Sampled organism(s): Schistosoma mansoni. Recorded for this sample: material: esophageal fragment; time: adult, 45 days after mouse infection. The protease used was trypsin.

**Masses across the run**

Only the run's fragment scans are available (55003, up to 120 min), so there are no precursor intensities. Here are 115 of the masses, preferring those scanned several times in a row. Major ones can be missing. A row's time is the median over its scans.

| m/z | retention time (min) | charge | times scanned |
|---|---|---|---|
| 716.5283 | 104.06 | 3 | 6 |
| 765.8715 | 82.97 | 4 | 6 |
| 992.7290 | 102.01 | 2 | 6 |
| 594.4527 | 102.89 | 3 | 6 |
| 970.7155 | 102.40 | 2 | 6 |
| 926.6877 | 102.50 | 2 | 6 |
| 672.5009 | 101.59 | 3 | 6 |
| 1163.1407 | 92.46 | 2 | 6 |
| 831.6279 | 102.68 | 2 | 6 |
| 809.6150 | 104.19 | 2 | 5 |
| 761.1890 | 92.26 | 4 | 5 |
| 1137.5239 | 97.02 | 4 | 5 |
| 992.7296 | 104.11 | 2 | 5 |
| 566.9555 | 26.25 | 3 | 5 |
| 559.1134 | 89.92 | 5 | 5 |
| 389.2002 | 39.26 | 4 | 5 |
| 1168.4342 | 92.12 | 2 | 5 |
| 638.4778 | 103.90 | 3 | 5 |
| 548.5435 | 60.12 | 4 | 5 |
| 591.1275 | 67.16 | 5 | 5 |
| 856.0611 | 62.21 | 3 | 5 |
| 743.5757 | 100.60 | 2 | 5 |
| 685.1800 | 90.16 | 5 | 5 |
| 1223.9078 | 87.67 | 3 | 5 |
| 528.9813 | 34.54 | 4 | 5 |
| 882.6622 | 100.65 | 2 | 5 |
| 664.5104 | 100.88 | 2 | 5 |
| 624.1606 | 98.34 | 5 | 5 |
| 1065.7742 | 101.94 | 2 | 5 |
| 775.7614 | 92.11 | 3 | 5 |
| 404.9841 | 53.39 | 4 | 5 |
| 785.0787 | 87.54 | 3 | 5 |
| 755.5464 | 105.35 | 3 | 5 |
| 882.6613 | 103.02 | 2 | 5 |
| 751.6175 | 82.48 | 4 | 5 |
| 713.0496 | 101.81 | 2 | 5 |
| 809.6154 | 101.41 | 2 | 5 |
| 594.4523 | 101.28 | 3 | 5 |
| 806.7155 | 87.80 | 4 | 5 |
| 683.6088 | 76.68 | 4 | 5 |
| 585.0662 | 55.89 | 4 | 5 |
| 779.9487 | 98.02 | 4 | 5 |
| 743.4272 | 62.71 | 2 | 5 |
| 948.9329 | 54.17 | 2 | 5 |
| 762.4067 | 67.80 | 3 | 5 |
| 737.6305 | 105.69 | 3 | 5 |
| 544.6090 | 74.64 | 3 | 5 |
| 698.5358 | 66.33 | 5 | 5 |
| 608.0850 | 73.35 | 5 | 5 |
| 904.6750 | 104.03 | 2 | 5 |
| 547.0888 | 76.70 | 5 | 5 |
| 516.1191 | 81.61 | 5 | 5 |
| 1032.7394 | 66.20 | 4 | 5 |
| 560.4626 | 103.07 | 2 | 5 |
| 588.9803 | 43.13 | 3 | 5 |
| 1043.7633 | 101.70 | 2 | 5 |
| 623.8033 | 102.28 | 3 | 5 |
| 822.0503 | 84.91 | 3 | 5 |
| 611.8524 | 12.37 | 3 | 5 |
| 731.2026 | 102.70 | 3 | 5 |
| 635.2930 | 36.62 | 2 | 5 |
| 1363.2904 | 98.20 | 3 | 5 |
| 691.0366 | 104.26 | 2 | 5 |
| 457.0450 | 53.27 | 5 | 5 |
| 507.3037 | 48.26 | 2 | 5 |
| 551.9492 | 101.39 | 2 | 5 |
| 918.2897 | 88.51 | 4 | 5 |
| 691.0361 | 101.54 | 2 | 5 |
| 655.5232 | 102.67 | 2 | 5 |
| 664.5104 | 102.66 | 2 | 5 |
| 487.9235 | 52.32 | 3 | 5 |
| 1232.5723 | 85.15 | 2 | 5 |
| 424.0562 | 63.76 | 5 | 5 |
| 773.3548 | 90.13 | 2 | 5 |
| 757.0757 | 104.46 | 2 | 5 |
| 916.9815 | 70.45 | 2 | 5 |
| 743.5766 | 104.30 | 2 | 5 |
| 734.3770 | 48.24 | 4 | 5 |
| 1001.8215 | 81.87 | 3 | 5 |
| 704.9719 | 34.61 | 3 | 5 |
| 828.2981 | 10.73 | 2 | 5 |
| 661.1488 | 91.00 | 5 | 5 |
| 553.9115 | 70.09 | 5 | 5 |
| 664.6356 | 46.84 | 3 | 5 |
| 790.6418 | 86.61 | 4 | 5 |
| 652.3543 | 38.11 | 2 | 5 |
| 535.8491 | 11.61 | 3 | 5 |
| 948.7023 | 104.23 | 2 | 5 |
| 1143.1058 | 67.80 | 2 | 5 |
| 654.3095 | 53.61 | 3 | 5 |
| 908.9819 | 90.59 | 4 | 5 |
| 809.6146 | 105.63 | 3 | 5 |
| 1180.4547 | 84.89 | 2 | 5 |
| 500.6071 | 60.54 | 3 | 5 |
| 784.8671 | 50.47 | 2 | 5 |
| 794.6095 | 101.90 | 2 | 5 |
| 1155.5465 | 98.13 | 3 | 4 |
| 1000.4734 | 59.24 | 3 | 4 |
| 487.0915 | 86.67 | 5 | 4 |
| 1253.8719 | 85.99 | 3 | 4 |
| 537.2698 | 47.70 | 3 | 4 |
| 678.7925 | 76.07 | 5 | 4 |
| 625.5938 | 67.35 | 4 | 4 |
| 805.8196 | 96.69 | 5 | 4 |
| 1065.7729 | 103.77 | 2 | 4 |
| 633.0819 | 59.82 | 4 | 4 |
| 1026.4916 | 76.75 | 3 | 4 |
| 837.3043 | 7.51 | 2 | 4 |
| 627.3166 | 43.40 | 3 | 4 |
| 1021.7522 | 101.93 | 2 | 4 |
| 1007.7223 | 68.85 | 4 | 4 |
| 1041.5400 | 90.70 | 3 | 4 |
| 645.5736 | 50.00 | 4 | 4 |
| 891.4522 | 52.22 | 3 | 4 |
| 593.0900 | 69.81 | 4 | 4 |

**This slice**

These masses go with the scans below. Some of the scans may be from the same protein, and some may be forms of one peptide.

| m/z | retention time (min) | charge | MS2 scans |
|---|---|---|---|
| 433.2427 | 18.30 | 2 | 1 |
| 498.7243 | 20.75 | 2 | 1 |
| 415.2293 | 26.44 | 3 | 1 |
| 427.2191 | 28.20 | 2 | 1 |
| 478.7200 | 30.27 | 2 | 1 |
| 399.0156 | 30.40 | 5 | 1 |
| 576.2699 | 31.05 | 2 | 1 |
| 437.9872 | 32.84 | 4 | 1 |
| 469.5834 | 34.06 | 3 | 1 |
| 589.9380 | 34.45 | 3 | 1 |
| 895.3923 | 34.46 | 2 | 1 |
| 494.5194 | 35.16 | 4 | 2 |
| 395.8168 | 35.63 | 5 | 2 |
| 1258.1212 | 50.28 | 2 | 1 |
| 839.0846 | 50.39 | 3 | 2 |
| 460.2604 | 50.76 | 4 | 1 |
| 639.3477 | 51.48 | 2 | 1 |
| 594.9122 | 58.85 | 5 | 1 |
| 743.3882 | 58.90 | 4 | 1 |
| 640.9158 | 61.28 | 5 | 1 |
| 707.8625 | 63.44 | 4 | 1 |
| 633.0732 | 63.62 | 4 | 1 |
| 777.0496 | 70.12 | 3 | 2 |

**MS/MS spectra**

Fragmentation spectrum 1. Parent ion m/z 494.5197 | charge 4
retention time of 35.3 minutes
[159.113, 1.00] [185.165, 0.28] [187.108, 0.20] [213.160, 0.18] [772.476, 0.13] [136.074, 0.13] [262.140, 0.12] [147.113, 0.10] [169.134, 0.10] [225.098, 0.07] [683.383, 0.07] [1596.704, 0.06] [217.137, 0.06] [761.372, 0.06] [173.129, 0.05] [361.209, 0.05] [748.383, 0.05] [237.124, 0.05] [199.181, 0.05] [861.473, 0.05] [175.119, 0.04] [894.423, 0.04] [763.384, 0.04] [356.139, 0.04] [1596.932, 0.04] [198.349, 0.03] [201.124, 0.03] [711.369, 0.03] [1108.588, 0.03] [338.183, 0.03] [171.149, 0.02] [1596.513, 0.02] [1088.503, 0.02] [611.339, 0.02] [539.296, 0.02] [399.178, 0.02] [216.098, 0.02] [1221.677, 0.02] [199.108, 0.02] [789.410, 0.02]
Annotated peaks:
y1 +K	147.113
y2 +D	262.140
y3 +V	361.209
y6 +GHK	683.383
y10	1108.588
y11 +L	1221.677
y11(2+)	611.339
b2 +SV	187.108
a2	159.113
int. VL-CO	185.165
int. VL	213.160
int. SH	225.098
int. SHL	338.183
int. MSH	356.139
Suggested sequence: SVVLMSHLGRPDGHKVDK
Conf.: fairly confident
Could also be: none close
Source protein: Phosphoglycerate kinase (PGK, P41759)

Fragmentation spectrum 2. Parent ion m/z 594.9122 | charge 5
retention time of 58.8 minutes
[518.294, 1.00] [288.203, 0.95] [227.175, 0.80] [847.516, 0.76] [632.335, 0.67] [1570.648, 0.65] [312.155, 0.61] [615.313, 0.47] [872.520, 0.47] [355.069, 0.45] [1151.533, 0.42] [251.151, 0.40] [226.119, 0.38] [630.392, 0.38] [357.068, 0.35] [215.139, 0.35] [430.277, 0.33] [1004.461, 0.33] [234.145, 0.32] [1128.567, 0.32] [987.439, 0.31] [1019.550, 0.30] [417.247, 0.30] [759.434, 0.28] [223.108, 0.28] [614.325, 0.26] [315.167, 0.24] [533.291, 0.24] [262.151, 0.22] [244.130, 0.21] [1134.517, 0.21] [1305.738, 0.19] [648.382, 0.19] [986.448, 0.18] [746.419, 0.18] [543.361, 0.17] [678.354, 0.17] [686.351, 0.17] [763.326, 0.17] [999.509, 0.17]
Annotated peaks:
y2 +IR	288.203
y3 +E	417.247
y4 +T	518.294
y5 +N	632.335
y9	1004.461
y10 +F	1151.533
b8	847.516
b12	1305.738
b19(2+)	1019.550
y5-H2O	614.325
y5-NH3	615.313
y6-NH3	686.351
y9-H2O	986.448
y9-NH3	987.439
y10-NH3	1134.517
int. DK	244.130
int. IH	251.151
int. PVD	312.155
int. ADK	315.167
Suggested sequence: AKNVAIHLPVDFVTADKFADDANTEIR
Conf.: fairly confident
Could also be: none close
Source protein: Phosphoglycerate kinase (PGK, P41759)

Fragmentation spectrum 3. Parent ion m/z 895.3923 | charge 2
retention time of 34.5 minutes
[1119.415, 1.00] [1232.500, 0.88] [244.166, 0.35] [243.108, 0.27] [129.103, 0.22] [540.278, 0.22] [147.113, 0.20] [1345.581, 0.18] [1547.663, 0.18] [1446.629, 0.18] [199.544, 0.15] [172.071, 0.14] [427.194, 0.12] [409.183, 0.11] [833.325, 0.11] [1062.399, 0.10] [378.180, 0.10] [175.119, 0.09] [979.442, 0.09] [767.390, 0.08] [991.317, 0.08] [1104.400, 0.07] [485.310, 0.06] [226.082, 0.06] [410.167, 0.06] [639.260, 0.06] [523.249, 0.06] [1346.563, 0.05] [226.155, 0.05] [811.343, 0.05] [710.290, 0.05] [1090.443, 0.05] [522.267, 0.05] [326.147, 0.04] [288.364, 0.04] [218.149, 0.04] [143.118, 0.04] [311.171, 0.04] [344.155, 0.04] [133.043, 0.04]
Annotated peaks:
y1 +K	147.113
y2 +A	218.149
y3 +C(+57.02)	378.180
y5 +TC(+57.02)	639.260
y6 +A	710.290
y7 +T	811.343
y10 +GGD(+21.98)	1062.399
y11 +G	1119.415
y12 +I	1232.500
y13 +I	1345.581
y14 +T	1446.629
y15 +T	1547.663
b2 +NG	172.071
b3 +A	243.108
b4 +T	344.155
b11	979.442
y1-H2O	129.103
b3-NH3	226.082
b4-H2O	326.147
b5-H2O	427.194
b6-H2O	540.278
immonium C(cam)	133.043
Suggested sequence: NGATTIIGGGDTATC(+57.02)C(+57.02)AK with a sodium ion in place of a proton (+21.982 Da) (unlocalised)
Conf.: fairly confident
Could also be: none close
Source protein: Phosphoglycerate kinase (PGK, P41759)

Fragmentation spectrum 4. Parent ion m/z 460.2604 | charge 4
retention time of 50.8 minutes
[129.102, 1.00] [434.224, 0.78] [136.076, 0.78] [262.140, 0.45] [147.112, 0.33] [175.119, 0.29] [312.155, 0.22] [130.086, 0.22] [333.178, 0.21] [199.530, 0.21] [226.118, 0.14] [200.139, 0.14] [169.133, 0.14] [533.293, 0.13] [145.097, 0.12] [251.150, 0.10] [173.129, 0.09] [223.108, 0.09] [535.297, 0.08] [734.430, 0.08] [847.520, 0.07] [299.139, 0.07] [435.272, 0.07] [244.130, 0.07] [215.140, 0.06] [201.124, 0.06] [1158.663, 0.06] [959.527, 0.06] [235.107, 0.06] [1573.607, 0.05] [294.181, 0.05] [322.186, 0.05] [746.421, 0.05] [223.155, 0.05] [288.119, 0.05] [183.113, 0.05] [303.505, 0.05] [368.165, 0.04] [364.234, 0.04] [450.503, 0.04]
Annotated peaks:
y1 +K	147.112
y2 +D	262.140
y3 +A	333.178
y4 +T	434.224
y5 +V	533.293
b2 +AK	200.139
b7	734.430
b8 +L	847.520
b11 +PVD	1158.663
y1-H2O	129.102
y1-NH3	130.086
y2-H2O	244.130
b2-NH3	183.113
int. TAD	288.119
int. PVD	312.155
int. AIH	322.186
int. IHL	364.234
int. AIHL	435.272
Suggested sequence: AKNVAIHLPVDFVTADK
Conf.: confident
Could also be: none close
Source protein: Phosphoglycerate kinase (PGK, P41759)

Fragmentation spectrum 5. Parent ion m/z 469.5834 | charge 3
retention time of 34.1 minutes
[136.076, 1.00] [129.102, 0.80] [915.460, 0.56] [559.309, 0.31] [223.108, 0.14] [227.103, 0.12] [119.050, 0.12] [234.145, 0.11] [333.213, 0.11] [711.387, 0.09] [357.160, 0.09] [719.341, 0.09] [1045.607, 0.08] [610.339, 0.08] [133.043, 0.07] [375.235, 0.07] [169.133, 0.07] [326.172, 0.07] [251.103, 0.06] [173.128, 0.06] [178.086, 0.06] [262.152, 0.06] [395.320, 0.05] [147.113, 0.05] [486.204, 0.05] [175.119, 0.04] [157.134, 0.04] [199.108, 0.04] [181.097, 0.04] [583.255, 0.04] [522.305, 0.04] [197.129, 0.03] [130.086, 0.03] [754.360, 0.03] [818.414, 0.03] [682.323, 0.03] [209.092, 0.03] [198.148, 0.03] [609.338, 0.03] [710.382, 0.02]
Annotated peaks:
y1 +K	147.113
y2 +S	234.145
y3 +V	333.213
y5 +PE	559.309
y6 +C(+57.02)	719.341
y7 +V	818.414
y8 +P	915.460
b2 +YS	251.103
y1-H2O	129.102
y1-NH3	130.086
a2	223.108
int. PV-CO	169.133
int. PV	197.129
int. PEV	326.172
int. PVC(+57.02)	357.160
int. VC(+57.02)PE	486.204
int. PVC(+57.02)PE	583.255
int. PVC(+57.02)PEV	682.323
immonium C(cam)	133.043
immonium Y	136.076
Suggested sequence: YSLKPVC(+57.02)PEVSK
Conf.: confident
Could also be: none close
Source protein: Phosphoglycerate kinase (PGK, P41759)
Probable second peptide in the scan: EPTSFISR, charge 2, m/z 468.74; its peaks: y1 175.119, b2 227.103, y2 262.152, y3 375.235, y4 522.305, y5 609.338, y6 710.382

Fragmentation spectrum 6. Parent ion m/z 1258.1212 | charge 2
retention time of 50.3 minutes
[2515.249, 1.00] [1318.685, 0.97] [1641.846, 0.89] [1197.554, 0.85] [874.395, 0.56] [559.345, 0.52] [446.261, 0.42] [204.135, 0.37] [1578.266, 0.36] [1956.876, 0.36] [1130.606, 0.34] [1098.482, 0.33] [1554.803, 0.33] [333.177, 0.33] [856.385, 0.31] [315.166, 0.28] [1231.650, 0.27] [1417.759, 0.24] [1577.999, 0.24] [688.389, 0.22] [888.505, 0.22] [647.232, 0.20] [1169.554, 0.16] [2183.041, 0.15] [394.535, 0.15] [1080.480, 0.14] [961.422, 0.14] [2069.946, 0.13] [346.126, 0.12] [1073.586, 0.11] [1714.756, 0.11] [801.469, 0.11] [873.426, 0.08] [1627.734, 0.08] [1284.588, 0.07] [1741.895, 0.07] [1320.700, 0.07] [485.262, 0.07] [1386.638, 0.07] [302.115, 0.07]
Annotated peaks:
y2 +GK	204.135
y3 +E	333.177
y4 +L	446.261
y5 +L	559.345
y6 +E	688.389
y7 +L	801.469
y8 +S	888.505
y11 +GGA	1073.586
y12 +G	1130.606
y13 +T	1231.650
y14 +S	1318.685
y15 +V	1417.759
y16 +H	1554.803
y17 +S	1641.846
b2 +WD	302.115
b5 +TED	647.232
b7 +KV	874.395
b8 +S	961.422
b9 +H	1098.482
b10 +V	1197.554
b11 +S	1284.588
b16	1627.734
b17 +S	1714.756
b19 +LE	1956.876
y3-H2O	315.166
b7-H2O	856.385
b9-H2O	1080.480
a10	1169.554
parent	2515.249
int. DTE	346.126
int. ELLE	485.262
Suggested sequence: WDTEDKVSHVSTGGGASLELLEGK
Conf.: confident
Could also be: none close
Source protein: Phosphoglycerate kinase (PGK, P41759)

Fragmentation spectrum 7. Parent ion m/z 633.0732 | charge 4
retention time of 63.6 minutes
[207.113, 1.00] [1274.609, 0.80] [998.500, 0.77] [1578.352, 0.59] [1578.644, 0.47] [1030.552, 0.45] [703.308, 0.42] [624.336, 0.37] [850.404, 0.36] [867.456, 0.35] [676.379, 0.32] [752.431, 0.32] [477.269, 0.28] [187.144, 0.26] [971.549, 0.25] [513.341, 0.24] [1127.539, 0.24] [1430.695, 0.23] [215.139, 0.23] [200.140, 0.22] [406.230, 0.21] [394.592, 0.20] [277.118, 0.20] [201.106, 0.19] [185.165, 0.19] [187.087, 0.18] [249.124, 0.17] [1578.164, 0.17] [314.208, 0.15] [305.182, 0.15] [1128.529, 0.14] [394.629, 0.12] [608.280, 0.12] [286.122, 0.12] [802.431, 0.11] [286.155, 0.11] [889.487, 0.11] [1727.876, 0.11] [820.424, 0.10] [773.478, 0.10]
Annotated peaks:
y3 +GTK	305.182
y4 +T	406.230
y5 +A	477.269
y6 +F	624.336
y7 +K	752.431
y8 +D	867.456
y9 +M	998.500
y10 +E	1127.539
y11 +F	1274.609
y13 +GV	1430.695
b2 +AK	200.140
b5 +TIV	513.341
int. GPM	286.122
int. TIV	314.208
Suggested sequence: AKTIVWNGPMGVFEMDKFATGTK picked at isotope +1
Conf.: fairly confident
Could also be: AKTIVWN(+0.98)GPMGVFEMDKFATGTK (doubtful)
The 1 Da shift has two readings: isotope or deamidation.
Source protein: Phosphoglycerate kinase (PGK, P41759)

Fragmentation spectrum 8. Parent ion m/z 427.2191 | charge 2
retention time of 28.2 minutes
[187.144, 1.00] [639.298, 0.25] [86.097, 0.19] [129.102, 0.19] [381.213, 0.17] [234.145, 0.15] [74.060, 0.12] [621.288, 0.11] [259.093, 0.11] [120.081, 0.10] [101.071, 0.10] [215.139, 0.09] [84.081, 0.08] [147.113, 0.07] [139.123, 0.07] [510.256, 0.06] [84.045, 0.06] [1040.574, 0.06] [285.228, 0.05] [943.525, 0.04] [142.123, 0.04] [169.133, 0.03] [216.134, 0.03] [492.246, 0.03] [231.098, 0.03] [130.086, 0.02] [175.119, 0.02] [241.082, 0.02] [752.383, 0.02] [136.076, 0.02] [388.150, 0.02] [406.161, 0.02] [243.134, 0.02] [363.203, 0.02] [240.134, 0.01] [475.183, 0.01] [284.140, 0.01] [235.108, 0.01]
Annotated peaks:
y1 +K	147.113
y2 +S	234.145
y3 +F	381.213
y4 +E	510.256
y5 +E	639.298
y6 +I	752.383
b2 +TI	215.139
y1-H2O	129.102
y1-NH3	130.086
y2-H2O	216.134
y3-H2O	363.203
y4-H2O	492.246
y5-H2O	621.288
a1	74.060
a2	187.144
int. EE-CO	231.098
int. FS	235.108
int. EE-H2O	241.082
int. IE	243.134
int. EE	259.093
int. EEF-H2O	388.150
int. EEF	406.161
immonium E-H2O	84.045
immonium K-NH3	84.081
immonium L/I	86.097
immonium F	120.081
Suggested sequence: TIEEFSK
Conf.: confident
Could also be: none close
Source protein: Phosphoglycerate kinase (PGK, P41759)

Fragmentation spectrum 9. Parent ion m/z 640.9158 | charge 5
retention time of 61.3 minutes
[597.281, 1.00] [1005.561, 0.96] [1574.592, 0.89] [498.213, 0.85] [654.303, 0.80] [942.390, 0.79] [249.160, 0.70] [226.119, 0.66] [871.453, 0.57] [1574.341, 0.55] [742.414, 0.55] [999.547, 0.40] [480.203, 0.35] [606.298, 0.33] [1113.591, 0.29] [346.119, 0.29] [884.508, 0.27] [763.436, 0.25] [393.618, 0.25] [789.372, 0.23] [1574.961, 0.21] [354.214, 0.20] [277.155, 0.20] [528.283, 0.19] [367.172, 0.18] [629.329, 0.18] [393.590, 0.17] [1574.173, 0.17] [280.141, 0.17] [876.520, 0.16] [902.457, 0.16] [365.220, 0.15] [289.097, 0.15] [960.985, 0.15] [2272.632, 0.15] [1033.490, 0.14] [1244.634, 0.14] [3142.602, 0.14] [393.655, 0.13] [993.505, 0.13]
Annotated peaks:
y3 +FAK	365.220
y4 +Y	528.283
y5 +T	629.329
y6 +L	742.414
y7 +E	871.453
y8 +K	999.547
y9 +N	1113.591
y10 +M	1244.634
y16(2+)	960.985
b3 +AHA	280.141
b4 +S	367.172
b5 +M	498.213
b6 +V	597.281
b7 +G	654.303
b9 +C(+57.02)Q	942.390
b5-H2O	480.203
int. PQ	226.119
int. C(+57.02)Q	289.097
int. GC(+57.02)Q	346.119
int. PQK	354.214
Suggested sequence: AHASMVGC(+57.02)QLPQKAC(+57.02)GFLMNKELTYFAK
Conf.: confident
Could also be: none close
Source protein: Phosphoglycerate kinase (PGK, P41759)

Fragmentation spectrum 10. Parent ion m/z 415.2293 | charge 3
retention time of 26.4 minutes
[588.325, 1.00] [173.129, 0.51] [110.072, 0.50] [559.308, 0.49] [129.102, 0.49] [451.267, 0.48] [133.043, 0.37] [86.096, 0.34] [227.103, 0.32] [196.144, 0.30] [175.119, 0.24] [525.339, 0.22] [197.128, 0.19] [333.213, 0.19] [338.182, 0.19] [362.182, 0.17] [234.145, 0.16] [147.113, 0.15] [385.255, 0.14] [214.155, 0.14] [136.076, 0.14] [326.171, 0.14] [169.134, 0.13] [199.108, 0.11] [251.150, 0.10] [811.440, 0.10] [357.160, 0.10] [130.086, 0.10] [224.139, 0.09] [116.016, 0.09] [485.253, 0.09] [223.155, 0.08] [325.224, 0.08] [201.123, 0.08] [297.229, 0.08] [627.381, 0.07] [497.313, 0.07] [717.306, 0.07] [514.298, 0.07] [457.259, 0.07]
Relative to scan 5, the neutral mass is about 163.06 Da lighter. The peaks in common include scan 5's y1, y2, y3 and y5.
Annotated peaks:
y1 +K	147.113
y2 +S	234.145
y3 +V	333.213
y5 +PE	559.308
b2 +SL	201.123
b5 +KPV	525.339
y1-H2O	129.102
y1-NH3	130.086
a2	173.129
int. KPV	325.224
int. PEV	326.171
int. PVC(+57.02)	357.160
int. KPVC(+57.02)	485.253
immonium L/I	86.096
immonium C(cam)	133.043
Suggested sequence: SLKPVC(+57.02)PEVSK
Conf.: confident
Could also be: none close
Source protein: Phosphoglycerate kinase (PGK, P41759)

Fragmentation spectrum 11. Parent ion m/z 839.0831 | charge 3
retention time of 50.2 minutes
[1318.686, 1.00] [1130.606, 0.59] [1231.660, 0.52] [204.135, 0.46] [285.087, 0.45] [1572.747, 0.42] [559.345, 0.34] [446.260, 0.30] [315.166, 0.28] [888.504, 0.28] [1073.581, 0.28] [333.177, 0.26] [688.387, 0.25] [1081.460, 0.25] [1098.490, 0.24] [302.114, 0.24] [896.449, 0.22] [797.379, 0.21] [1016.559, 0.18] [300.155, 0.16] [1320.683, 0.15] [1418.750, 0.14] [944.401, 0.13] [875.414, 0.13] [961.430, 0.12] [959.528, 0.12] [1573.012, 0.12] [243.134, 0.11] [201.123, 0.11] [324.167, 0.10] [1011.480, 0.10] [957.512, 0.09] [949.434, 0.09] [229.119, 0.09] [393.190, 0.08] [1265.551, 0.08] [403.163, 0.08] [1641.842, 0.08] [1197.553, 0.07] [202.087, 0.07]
The same neutral mass as scan 6, in a different charge state and at about the same time. Shared peaks include that scan's y5, y6, y8, y11, y12, y13, y14 and y17.
Annotated peaks:
y2 +GK	204.135
y3 +E	333.177
y4 +L	446.260
y5 +L	559.345
y6 +E	688.387
y8 +SL	888.504
y10 +GA	1016.559
y11 +G	1073.581
y12 +G	1130.606
y13 +T	1231.660
y14 +S	1318.686
y17 +SHV	1641.842
b2 +WD	302.114
b3 +T	403.163
b8	961.430
b9 +H	1098.490
b10 +V	1197.553
y3-H2O	315.166
b8-NH3	944.401
b9-NH3	1081.460
int. SL	201.123
int. LE	243.134
int. LEG	300.155
int. VSH	324.167
Suggested sequence: WDTEDKVSHVSTGGGASLELLEGK
Conf.: confident
Could also be: none close
Source protein: Phosphoglycerate kinase (PGK, P41759)

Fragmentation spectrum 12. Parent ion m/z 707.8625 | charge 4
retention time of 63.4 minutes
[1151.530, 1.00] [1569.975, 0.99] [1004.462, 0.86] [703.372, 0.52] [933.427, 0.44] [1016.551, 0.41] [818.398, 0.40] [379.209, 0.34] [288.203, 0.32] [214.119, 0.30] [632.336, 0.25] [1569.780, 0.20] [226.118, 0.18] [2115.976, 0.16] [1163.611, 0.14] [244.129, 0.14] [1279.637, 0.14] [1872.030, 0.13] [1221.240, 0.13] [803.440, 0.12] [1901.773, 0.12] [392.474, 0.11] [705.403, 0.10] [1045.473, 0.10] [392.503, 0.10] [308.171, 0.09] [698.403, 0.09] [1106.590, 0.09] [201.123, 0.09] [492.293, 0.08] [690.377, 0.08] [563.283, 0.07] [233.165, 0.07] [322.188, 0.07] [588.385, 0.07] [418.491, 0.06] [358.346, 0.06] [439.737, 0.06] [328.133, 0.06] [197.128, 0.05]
Annotated peaks:
y2 +IR	288.203
y5 +NTE	632.336
y6 +A	703.372
y7 +D	818.398
y8 +D	933.427
y9 +A	1004.462
y10 +F	1151.530
y11 +K	1279.637
b2 +NV	214.119
b6	705.403
b9 +PVD	1016.551
b10 +F	1163.611
int. PV	197.128
int. VT	201.123
int. DK	244.129
int. IH(+57.02)	308.171
int. AIH(+57.02)	379.209
int. AIH(+57.02)L	492.293
Suggested sequence: NVAIH(+57.02)LPVDFVTADKFADDANTEIR
Conf.: doubtful
Could also be: none close
Source protein: Phosphoglycerate kinase (PGK, P41759), if the peptide is right

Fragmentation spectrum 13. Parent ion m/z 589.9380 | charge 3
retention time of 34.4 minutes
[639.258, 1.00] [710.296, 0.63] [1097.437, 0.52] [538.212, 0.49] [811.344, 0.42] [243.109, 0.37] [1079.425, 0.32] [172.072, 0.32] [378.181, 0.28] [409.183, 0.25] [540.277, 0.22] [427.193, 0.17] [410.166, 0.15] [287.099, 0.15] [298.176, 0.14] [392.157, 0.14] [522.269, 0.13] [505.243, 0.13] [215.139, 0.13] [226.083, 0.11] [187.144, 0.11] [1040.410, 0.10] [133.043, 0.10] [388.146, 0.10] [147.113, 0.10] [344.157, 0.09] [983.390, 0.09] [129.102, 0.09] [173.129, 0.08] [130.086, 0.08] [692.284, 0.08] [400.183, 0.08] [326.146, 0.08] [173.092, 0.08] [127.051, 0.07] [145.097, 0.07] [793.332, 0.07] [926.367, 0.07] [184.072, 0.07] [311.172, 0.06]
Compared with scan 3, this peptide measures about 21.98 Da lighter. Shared peaks include that scan's b2, b3, b4, y1, y3, y5, y6 and y7. Moved by the same mass: that scan's y10 to 1040.410, y11 to 1097.437.
Annotated peaks:
y1 +K	147.113
y3 +C(+57.02)A	378.181
y4 +C(+57.02)	538.212
y5 +T	639.258
y6 +A	710.296
y7 +T	811.344
y8 +D	926.367
y9 +G	983.390
y10 +G	1040.410
y11 +G	1097.437
b2 +NG	172.072
b3 +A	243.109
b4 +T	344.157
y1-H2O	129.102
y1-NH3	130.086
y6-H2O	692.284
y7-H2O	793.332
y11-H2O	1079.425
b3-NH3	226.083
b4-H2O	326.146
b5-H2O	427.193
b6-H2O	540.277
int. AT-CO	145.097
int. AT	173.092
int. TI-CO	187.144
int. TI	215.139
int. GGGD	287.099
immonium C(cam)	133.043
Suggested sequence: NGATTIIGGGDTATC(+57.02)C(+57.02)AK
Conf.: confident
Could also be: none close
Source protein: Phosphoglycerate kinase (PGK, P41759)

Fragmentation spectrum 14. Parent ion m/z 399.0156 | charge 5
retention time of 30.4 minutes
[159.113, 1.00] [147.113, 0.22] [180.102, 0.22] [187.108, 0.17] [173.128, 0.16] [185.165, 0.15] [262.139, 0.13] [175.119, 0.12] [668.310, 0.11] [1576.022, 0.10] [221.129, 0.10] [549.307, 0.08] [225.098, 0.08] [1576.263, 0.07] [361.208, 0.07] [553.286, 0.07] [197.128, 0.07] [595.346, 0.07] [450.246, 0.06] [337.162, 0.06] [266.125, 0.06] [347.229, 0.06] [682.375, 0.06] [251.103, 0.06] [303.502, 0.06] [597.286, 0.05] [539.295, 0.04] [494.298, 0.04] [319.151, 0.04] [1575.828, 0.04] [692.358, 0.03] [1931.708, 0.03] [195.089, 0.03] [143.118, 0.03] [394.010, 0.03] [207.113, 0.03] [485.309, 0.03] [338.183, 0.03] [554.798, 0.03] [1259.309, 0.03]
Relative to scan 1, this peptide measures about 15.99 Da heavier. Shared peaks include scan 1's b2, y1, y2 and y3.
Annotated peaks:
y1 +K	147.113
y2 +D	262.139
y3 +V	361.208
y10(2+)	554.798
b2 +SV	187.108
a2	159.113
int. GH	195.089
int. SH	225.098
int. SHL	338.183
Suggested sequence: SVVLM(+15.99)SHLGRPDGHKVDK
Conf.: fairly confident
Could also be: none close
Source protein: Phosphoglycerate kinase (PGK, P41759)
Probable second peptide in the scan: NSTFSIK, charge 2, m/z 398.71; its peaks: y3 347.229, y4 494.298, y5 595.346, y6 682.375

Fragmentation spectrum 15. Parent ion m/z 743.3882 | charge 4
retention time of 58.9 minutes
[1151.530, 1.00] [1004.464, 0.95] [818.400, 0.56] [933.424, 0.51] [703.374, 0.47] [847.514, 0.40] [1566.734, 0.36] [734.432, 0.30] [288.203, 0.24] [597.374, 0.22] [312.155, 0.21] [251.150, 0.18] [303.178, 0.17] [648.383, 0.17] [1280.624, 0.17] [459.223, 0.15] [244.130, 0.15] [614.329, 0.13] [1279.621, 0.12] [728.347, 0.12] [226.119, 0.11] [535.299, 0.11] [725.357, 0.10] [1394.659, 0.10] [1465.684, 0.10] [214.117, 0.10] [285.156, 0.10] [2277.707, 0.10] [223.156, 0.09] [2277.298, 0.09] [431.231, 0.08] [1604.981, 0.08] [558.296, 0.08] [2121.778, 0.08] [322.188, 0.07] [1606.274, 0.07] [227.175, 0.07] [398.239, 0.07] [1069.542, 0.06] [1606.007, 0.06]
The same neutral mass as scan 2, at another charge and at about the same time. Shared peaks include scan 2's b8, y2, y9 and y10.
Annotated peaks:
y2 +IR	288.203
y6	703.374
y7 +D	818.400
y8 +D	933.424
y9 +A	1004.464
y10 +F	1151.530
y11 +K	1279.621
y12 +D	1394.659
y13 +A	1465.684
y14 +T	1566.734
b6	597.374
b7 +H	734.432
b8 +L	847.514
y5-H2O	614.329
int. NV	214.117
int. IH-CO	223.156
int. DK	244.130
int. IH	251.150
int. NVA	285.156
int. PVD	312.155
int. AIH	322.188
int. NVAI	398.239
int. PVDF	459.223
int. PVDFV	558.296
y11+i	1280.624
Suggested sequence: AKNVAIHLPVDFVTADKFADDANTEIR
Conf.: confident
Could also be: none close
Source protein: Phosphoglycerate kinase (PGK, P41759)

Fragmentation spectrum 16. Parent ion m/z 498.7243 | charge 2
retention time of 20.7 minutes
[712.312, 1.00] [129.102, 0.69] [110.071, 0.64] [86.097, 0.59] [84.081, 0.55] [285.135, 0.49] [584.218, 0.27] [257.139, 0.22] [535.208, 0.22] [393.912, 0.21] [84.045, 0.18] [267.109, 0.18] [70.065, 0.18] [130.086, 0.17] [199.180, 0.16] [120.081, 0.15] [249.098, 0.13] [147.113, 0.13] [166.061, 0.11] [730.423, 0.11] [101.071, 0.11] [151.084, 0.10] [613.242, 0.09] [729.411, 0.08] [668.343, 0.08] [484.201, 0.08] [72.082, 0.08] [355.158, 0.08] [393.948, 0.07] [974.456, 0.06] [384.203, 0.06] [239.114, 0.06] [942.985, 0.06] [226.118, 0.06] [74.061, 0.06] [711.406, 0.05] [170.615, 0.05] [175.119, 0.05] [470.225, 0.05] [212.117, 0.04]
Annotated peaks:
y1 +K	147.113
y3 +E(+21.98)G	355.158
y4 +E	484.201
y5 +E	613.242
y6 +V	712.312
b2 +FH	285.135
b3 +V	384.203
y1-H2O	129.102
y1-NH3	130.086
a2	257.139
immonium V	72.082
immonium E-H2O	84.045
immonium K-NH3	84.081
immonium H	110.071
immonium F	120.081
Suggested sequence: FHVEEEGK with a sodium ion in place of a proton (+21.982 Da); the site is not settled
Conf.: fairly confident
Could also be: none close
Source protein: Phosphoglycerate kinase (PGK, P41759)

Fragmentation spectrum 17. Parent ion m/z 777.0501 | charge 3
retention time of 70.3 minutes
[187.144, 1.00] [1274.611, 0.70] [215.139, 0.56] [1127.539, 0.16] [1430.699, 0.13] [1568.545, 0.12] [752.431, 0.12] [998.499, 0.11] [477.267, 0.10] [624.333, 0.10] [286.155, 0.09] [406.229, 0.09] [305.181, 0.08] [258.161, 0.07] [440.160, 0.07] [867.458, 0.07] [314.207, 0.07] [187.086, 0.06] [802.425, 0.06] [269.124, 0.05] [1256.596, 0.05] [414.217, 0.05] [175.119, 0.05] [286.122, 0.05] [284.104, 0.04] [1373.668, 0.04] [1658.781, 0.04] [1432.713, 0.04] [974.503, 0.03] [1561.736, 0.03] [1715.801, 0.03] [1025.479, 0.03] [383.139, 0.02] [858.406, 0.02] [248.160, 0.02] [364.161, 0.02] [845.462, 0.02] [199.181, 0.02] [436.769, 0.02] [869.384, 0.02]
Annotated peaks:
y2 +TK	248.160
y3 +G	305.181
y4 +T	406.229
y5 +A	477.267
y6 +F	624.333
y7 +K	752.431
y8 +D	867.458
y9 +M	998.499
y10 +E	1127.539
y11 +F	1274.611
y12 +V	1373.668
y13 +G	1430.699
y14 +M	1561.736
y15 +P	1658.781
y16 +G	1715.801
y16(2+)	858.406
b2 +TI	215.139
b3 +V	314.207
y11-H2O	1256.596
a2	187.144
int. VW-CO	258.161
int. NGP	269.124
int. GPM	286.122
int. VW	286.155
Suggested sequence: TIVWNGPMGVFEMDKFATGTK
Conf.: confident
Could also be: none close
Source protein: Phosphoglycerate kinase (PGK, P41759)

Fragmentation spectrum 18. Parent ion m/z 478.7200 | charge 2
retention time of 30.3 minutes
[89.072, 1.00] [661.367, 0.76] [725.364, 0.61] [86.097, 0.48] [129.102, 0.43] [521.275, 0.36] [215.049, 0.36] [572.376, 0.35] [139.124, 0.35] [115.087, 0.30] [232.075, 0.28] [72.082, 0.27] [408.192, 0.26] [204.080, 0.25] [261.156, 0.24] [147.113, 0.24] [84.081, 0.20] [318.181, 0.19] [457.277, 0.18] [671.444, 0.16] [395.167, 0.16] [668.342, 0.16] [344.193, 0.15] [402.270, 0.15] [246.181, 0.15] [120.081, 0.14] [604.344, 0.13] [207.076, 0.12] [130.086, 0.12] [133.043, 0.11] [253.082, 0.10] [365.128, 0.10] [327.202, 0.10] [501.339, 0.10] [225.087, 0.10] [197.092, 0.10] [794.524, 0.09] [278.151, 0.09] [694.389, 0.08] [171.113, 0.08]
Annotated peaks:
y1 +K	147.113
y2 +N	261.156
y3 +M(+15.99)	408.192
y4 +L	521.275
y5 +F	668.342
y6 +G	725.364
b2 +AC(+57.02)	232.075
y1-H2O	129.102
y1-NH3	130.086
y3-CH4SO	344.193
y4-CH4SO	457.277
y5-CH4SO	604.344
y6-CH4SO	661.367
a2	204.080
int. GFL	318.181
int. C(+57.02)GF	365.128
immonium K-NH3	84.081
immonium L/I	86.097
immonium F	120.081
immonium C(cam)	133.043
Suggested sequence: AC(+57.02)GFLM(+15.99)NK
Conf.: confident
Could also be: none close
Source protein: Phosphoglycerate kinase (PGK, P41759)

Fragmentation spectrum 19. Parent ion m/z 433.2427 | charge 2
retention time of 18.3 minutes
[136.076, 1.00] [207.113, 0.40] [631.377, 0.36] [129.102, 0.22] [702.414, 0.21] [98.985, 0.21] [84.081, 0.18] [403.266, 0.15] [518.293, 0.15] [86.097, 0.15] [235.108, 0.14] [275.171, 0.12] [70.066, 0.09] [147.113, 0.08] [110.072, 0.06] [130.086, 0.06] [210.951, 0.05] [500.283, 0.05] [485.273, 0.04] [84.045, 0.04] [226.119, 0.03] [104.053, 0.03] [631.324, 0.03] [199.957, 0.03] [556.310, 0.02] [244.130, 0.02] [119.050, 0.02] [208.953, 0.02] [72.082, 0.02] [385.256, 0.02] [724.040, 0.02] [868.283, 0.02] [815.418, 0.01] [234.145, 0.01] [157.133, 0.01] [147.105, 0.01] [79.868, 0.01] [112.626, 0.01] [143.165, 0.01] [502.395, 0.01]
Annotated peaks:
y1 +K	147.113
y3 +GA	275.171
y4 +K	403.266
y5 +D	518.293
y6 +L	631.377
y7 +A	702.414
b2 +YA	235.108
y1-H2O	129.102
y1-NH3	130.086
y4-H2O	385.256
y5-H2O	500.283
a2	207.113
int. DK	244.130
immonium K-NH3	84.081
immonium L/I	86.097
immonium Y	136.076
Suggested sequence: YALDKGAK
Conf.: confident
Could also be: none close
Source protein: Phosphoglycerate kinase (PGK, P41759)

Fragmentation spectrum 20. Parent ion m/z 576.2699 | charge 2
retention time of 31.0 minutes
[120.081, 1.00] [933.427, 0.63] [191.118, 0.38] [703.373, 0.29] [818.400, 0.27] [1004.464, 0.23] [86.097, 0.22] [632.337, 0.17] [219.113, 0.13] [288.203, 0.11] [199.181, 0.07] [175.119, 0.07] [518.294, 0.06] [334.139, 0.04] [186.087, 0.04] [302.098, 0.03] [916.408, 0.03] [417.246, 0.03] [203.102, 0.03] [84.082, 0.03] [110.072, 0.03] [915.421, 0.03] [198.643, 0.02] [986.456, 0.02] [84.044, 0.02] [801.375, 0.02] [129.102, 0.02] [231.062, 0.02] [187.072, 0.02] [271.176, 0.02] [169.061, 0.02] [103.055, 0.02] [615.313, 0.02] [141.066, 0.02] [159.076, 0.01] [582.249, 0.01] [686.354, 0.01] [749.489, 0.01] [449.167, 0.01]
Against scan 15, the neutral mass is about 1819.00 Da lighter. Recurring here: scan 15's y2, y6, y7, y8 and y9.
Annotated peaks:
y1 +R	175.119
y2 +I	288.203
y3 +E	417.246
y4 +T	518.294
y5 +N	632.337
y6 +A	703.373
y7 +D	818.400
y8 +D	933.427
y9 +A	1004.464
b2 +FA	219.113
b3 +D	334.139
b4 +D	449.167
y2-NH3	271.176
y5-NH3	615.313
y7-NH3	801.375
y8-H2O	915.421
y8-NH3	916.408
y9-H2O	986.456
a2	191.118
int. AD-CO	159.076
int. AN	186.087
int. AD	187.072
int. DD	231.062
int. ADD	302.098
immonium E-H2O	84.044
immonium L/I	86.097
immonium F	120.081
Suggested sequence: FADDANTEIR
Conf.: confident
Could also be: none close
Source protein: Phosphoglycerate kinase (PGK, P41759)

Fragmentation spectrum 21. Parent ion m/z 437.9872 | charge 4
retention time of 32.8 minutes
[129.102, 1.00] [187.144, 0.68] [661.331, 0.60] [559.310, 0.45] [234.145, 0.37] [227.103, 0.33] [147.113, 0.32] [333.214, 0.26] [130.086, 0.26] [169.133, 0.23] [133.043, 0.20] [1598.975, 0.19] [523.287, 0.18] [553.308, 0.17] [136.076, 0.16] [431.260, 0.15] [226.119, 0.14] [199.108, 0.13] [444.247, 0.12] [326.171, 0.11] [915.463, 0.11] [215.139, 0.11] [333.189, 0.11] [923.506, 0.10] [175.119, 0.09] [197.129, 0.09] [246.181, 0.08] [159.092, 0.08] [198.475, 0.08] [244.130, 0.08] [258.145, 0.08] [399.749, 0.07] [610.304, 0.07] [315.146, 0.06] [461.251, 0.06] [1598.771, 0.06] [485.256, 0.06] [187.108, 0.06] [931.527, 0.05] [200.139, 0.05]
Relative to scan 5, this peptide measures about 342.19 Da heavier. The peaks in common include scan 5's y1, y2, y3, y5 and y8.
Annotated peaks:
y1 +K	147.113
y2 +S	234.145
y3 +V	333.214
y5 +PE	559.310
y8 +PVC(+57.02)	915.463
b8	931.527
y1-H2O	129.102
y1-NH3	130.086
y4-H2O	444.247
b3-NH3	326.171
a2	187.108
int. KPVC(+57.02)	485.256
immonium C(cam)	133.043
immonium Y	136.076
Suggested sequence: VDKYSLKPVC(+57.02)PEVSK
Conf.: fairly confident
Could also be: none close
Source protein: Phosphoglycerate kinase (PGK, P41759)

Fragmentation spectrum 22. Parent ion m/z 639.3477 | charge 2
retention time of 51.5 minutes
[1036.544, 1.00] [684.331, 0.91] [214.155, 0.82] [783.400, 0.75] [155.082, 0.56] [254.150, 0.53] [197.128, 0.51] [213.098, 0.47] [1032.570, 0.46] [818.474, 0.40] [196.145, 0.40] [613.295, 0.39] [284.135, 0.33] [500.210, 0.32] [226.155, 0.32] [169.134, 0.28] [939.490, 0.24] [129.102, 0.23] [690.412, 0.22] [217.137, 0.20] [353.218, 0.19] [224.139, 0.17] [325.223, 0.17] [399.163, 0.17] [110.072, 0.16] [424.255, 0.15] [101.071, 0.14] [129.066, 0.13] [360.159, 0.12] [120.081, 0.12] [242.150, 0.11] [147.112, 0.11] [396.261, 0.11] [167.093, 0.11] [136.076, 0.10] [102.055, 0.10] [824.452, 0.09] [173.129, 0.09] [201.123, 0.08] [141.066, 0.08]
Annotated peaks:
y1 +H(+57.02)	213.098
y2 +A	284.135
y3 +D	399.163
y4 +T	500.210
y5 +L	613.295
y6 +A	684.331
y7 +V	783.400
y9 +GV	939.490
y10 +P	1036.544
b2 +QL	242.150
b2-H2O	224.139
a1	101.071
a2	214.155
int. PG	155.082
int. PGV	254.150
int. PGVV	353.218
int. PGVVA	424.255
immonium H	110.072
Suggested sequence: QLPGVVALTDAH(+57.02)
Conf.: fairly confident
Could also be: none close
Source protein: Phosphoglycerate kinase (PGK, P41759)

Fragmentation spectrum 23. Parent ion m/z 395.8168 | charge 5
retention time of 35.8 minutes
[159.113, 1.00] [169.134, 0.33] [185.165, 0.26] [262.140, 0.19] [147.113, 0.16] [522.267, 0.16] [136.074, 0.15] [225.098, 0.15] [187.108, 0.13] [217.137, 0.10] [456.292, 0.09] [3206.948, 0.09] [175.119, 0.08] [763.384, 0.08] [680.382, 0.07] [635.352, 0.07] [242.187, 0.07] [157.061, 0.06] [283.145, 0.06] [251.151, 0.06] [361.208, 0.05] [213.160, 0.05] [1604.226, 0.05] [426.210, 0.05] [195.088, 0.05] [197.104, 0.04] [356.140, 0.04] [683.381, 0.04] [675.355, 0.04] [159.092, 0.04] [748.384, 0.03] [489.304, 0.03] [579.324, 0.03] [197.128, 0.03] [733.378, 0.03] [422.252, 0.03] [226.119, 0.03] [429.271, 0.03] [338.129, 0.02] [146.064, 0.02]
The same neutral mass as scan 1, in a different charge state and at about the same time. Shared peaks include that scan's b2, y1, y2, y3 and y6.
Annotated peaks:
y1 +K	147.113
y2 +D	262.140
y3 +V	361.208
y4 +K	489.304
y6 +GH	683.381
b2 +SV	187.108
b13(2+)	675.355
a2	159.113
int. VL-CO	185.165
int. GH	195.088
int. SH-CO	197.104
int. VL	213.160
int. SH	225.098
int. HL	251.151
int. MSH-H2O	338.129
int. MSH	356.140
int. GHKV	422.252
int. GRPD	426.210
Suggested sequence: SVVLMSHLGRPDGHKVDK
Conf.: fairly confident
Could also be: none close
Source protein: Phosphoglycerate kinase (PGK, P41759)

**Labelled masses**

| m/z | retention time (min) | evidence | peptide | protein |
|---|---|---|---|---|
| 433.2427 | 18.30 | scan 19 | YALDKGAK | PGK |
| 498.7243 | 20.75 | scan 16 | FHVEEEGK and a sodium ion in place of a proton (+21.982 Da), position not fixed by the fragments | PGK |
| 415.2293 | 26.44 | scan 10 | SLKPVC(+57.02)PEVSK | PGK |
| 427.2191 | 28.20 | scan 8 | TIEEFSK | PGK |
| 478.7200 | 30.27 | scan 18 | AC(+57.02)GFLM(+15.99)NK | PGK |
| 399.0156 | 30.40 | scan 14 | SVVLM(+15.99)SHLGRPDGHKVDK | PGK |
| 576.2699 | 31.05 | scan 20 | FADDANTEIR | PGK |
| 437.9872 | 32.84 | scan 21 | VDKYSLKPVC(+57.02)PEVSK | PGK |
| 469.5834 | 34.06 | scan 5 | YSLKPVC(+57.02)PEVSK | PGK |
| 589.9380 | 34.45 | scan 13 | NGATTIIGGGDTATC(+57.02)C(+57.02)AK | PGK |
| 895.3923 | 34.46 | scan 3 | NGATTIIGGGDTATC(+57.02)C(+57.02)AK with a sodium ion in place of a proton (+21.982 Da); the site is not settled | PGK |
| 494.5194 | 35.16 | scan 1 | SVVLMSHLGRPDGHKVDK | PGK |
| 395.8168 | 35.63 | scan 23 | SVVLMSHLGRPDGHKVDK | PGK |
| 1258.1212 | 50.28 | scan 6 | WDTEDKVSHVSTGGGASLELLEGK | PGK |
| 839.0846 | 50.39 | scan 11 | WDTEDKVSHVSTGGGASLELLEGK | PGK |
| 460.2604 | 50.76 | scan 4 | AKNVAIHLPVDFVTADK | PGK |
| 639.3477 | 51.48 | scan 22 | QLPGVVALTDAH(+57.02) | PGK |
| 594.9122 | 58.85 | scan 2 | AKNVAIHLPVDFVTADKFADDANTEIR | PGK |
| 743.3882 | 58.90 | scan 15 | AKNVAIHLPVDFVTADKFADDANTEIR | PGK |
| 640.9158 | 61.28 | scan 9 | AHASMVGC(+57.02)QLPQKAC(+57.02)GFLMNKELTYFAK | PGK |
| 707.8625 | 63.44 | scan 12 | NVAIH(+57.02)LPVDFVTADKFADDANTEIR (only a guess) | PGK, if the peptide is right |
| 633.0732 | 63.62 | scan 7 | AKTIVWNGPMGVFEMDKFATGTK picked at isotope +1 | PGK |
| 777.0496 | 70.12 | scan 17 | TIVWNGPMGVFEMDKFATGTK | PGK |

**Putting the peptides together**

- Scans 1, 2, 3, 4, 5, 6, 7, 8, 9, 10, 11, 13, 14, 15, 16, 17, 18, 19, 20, 21, 22 and 23: 17 peptides of Phosphoglycerate kinase (PGK, P41759). These scans cover residues 48-85, 122-129, 170-197, 273-299, 318-324, 329-351 and 363-416 of its 416 residues. Scan 12 may belong here too.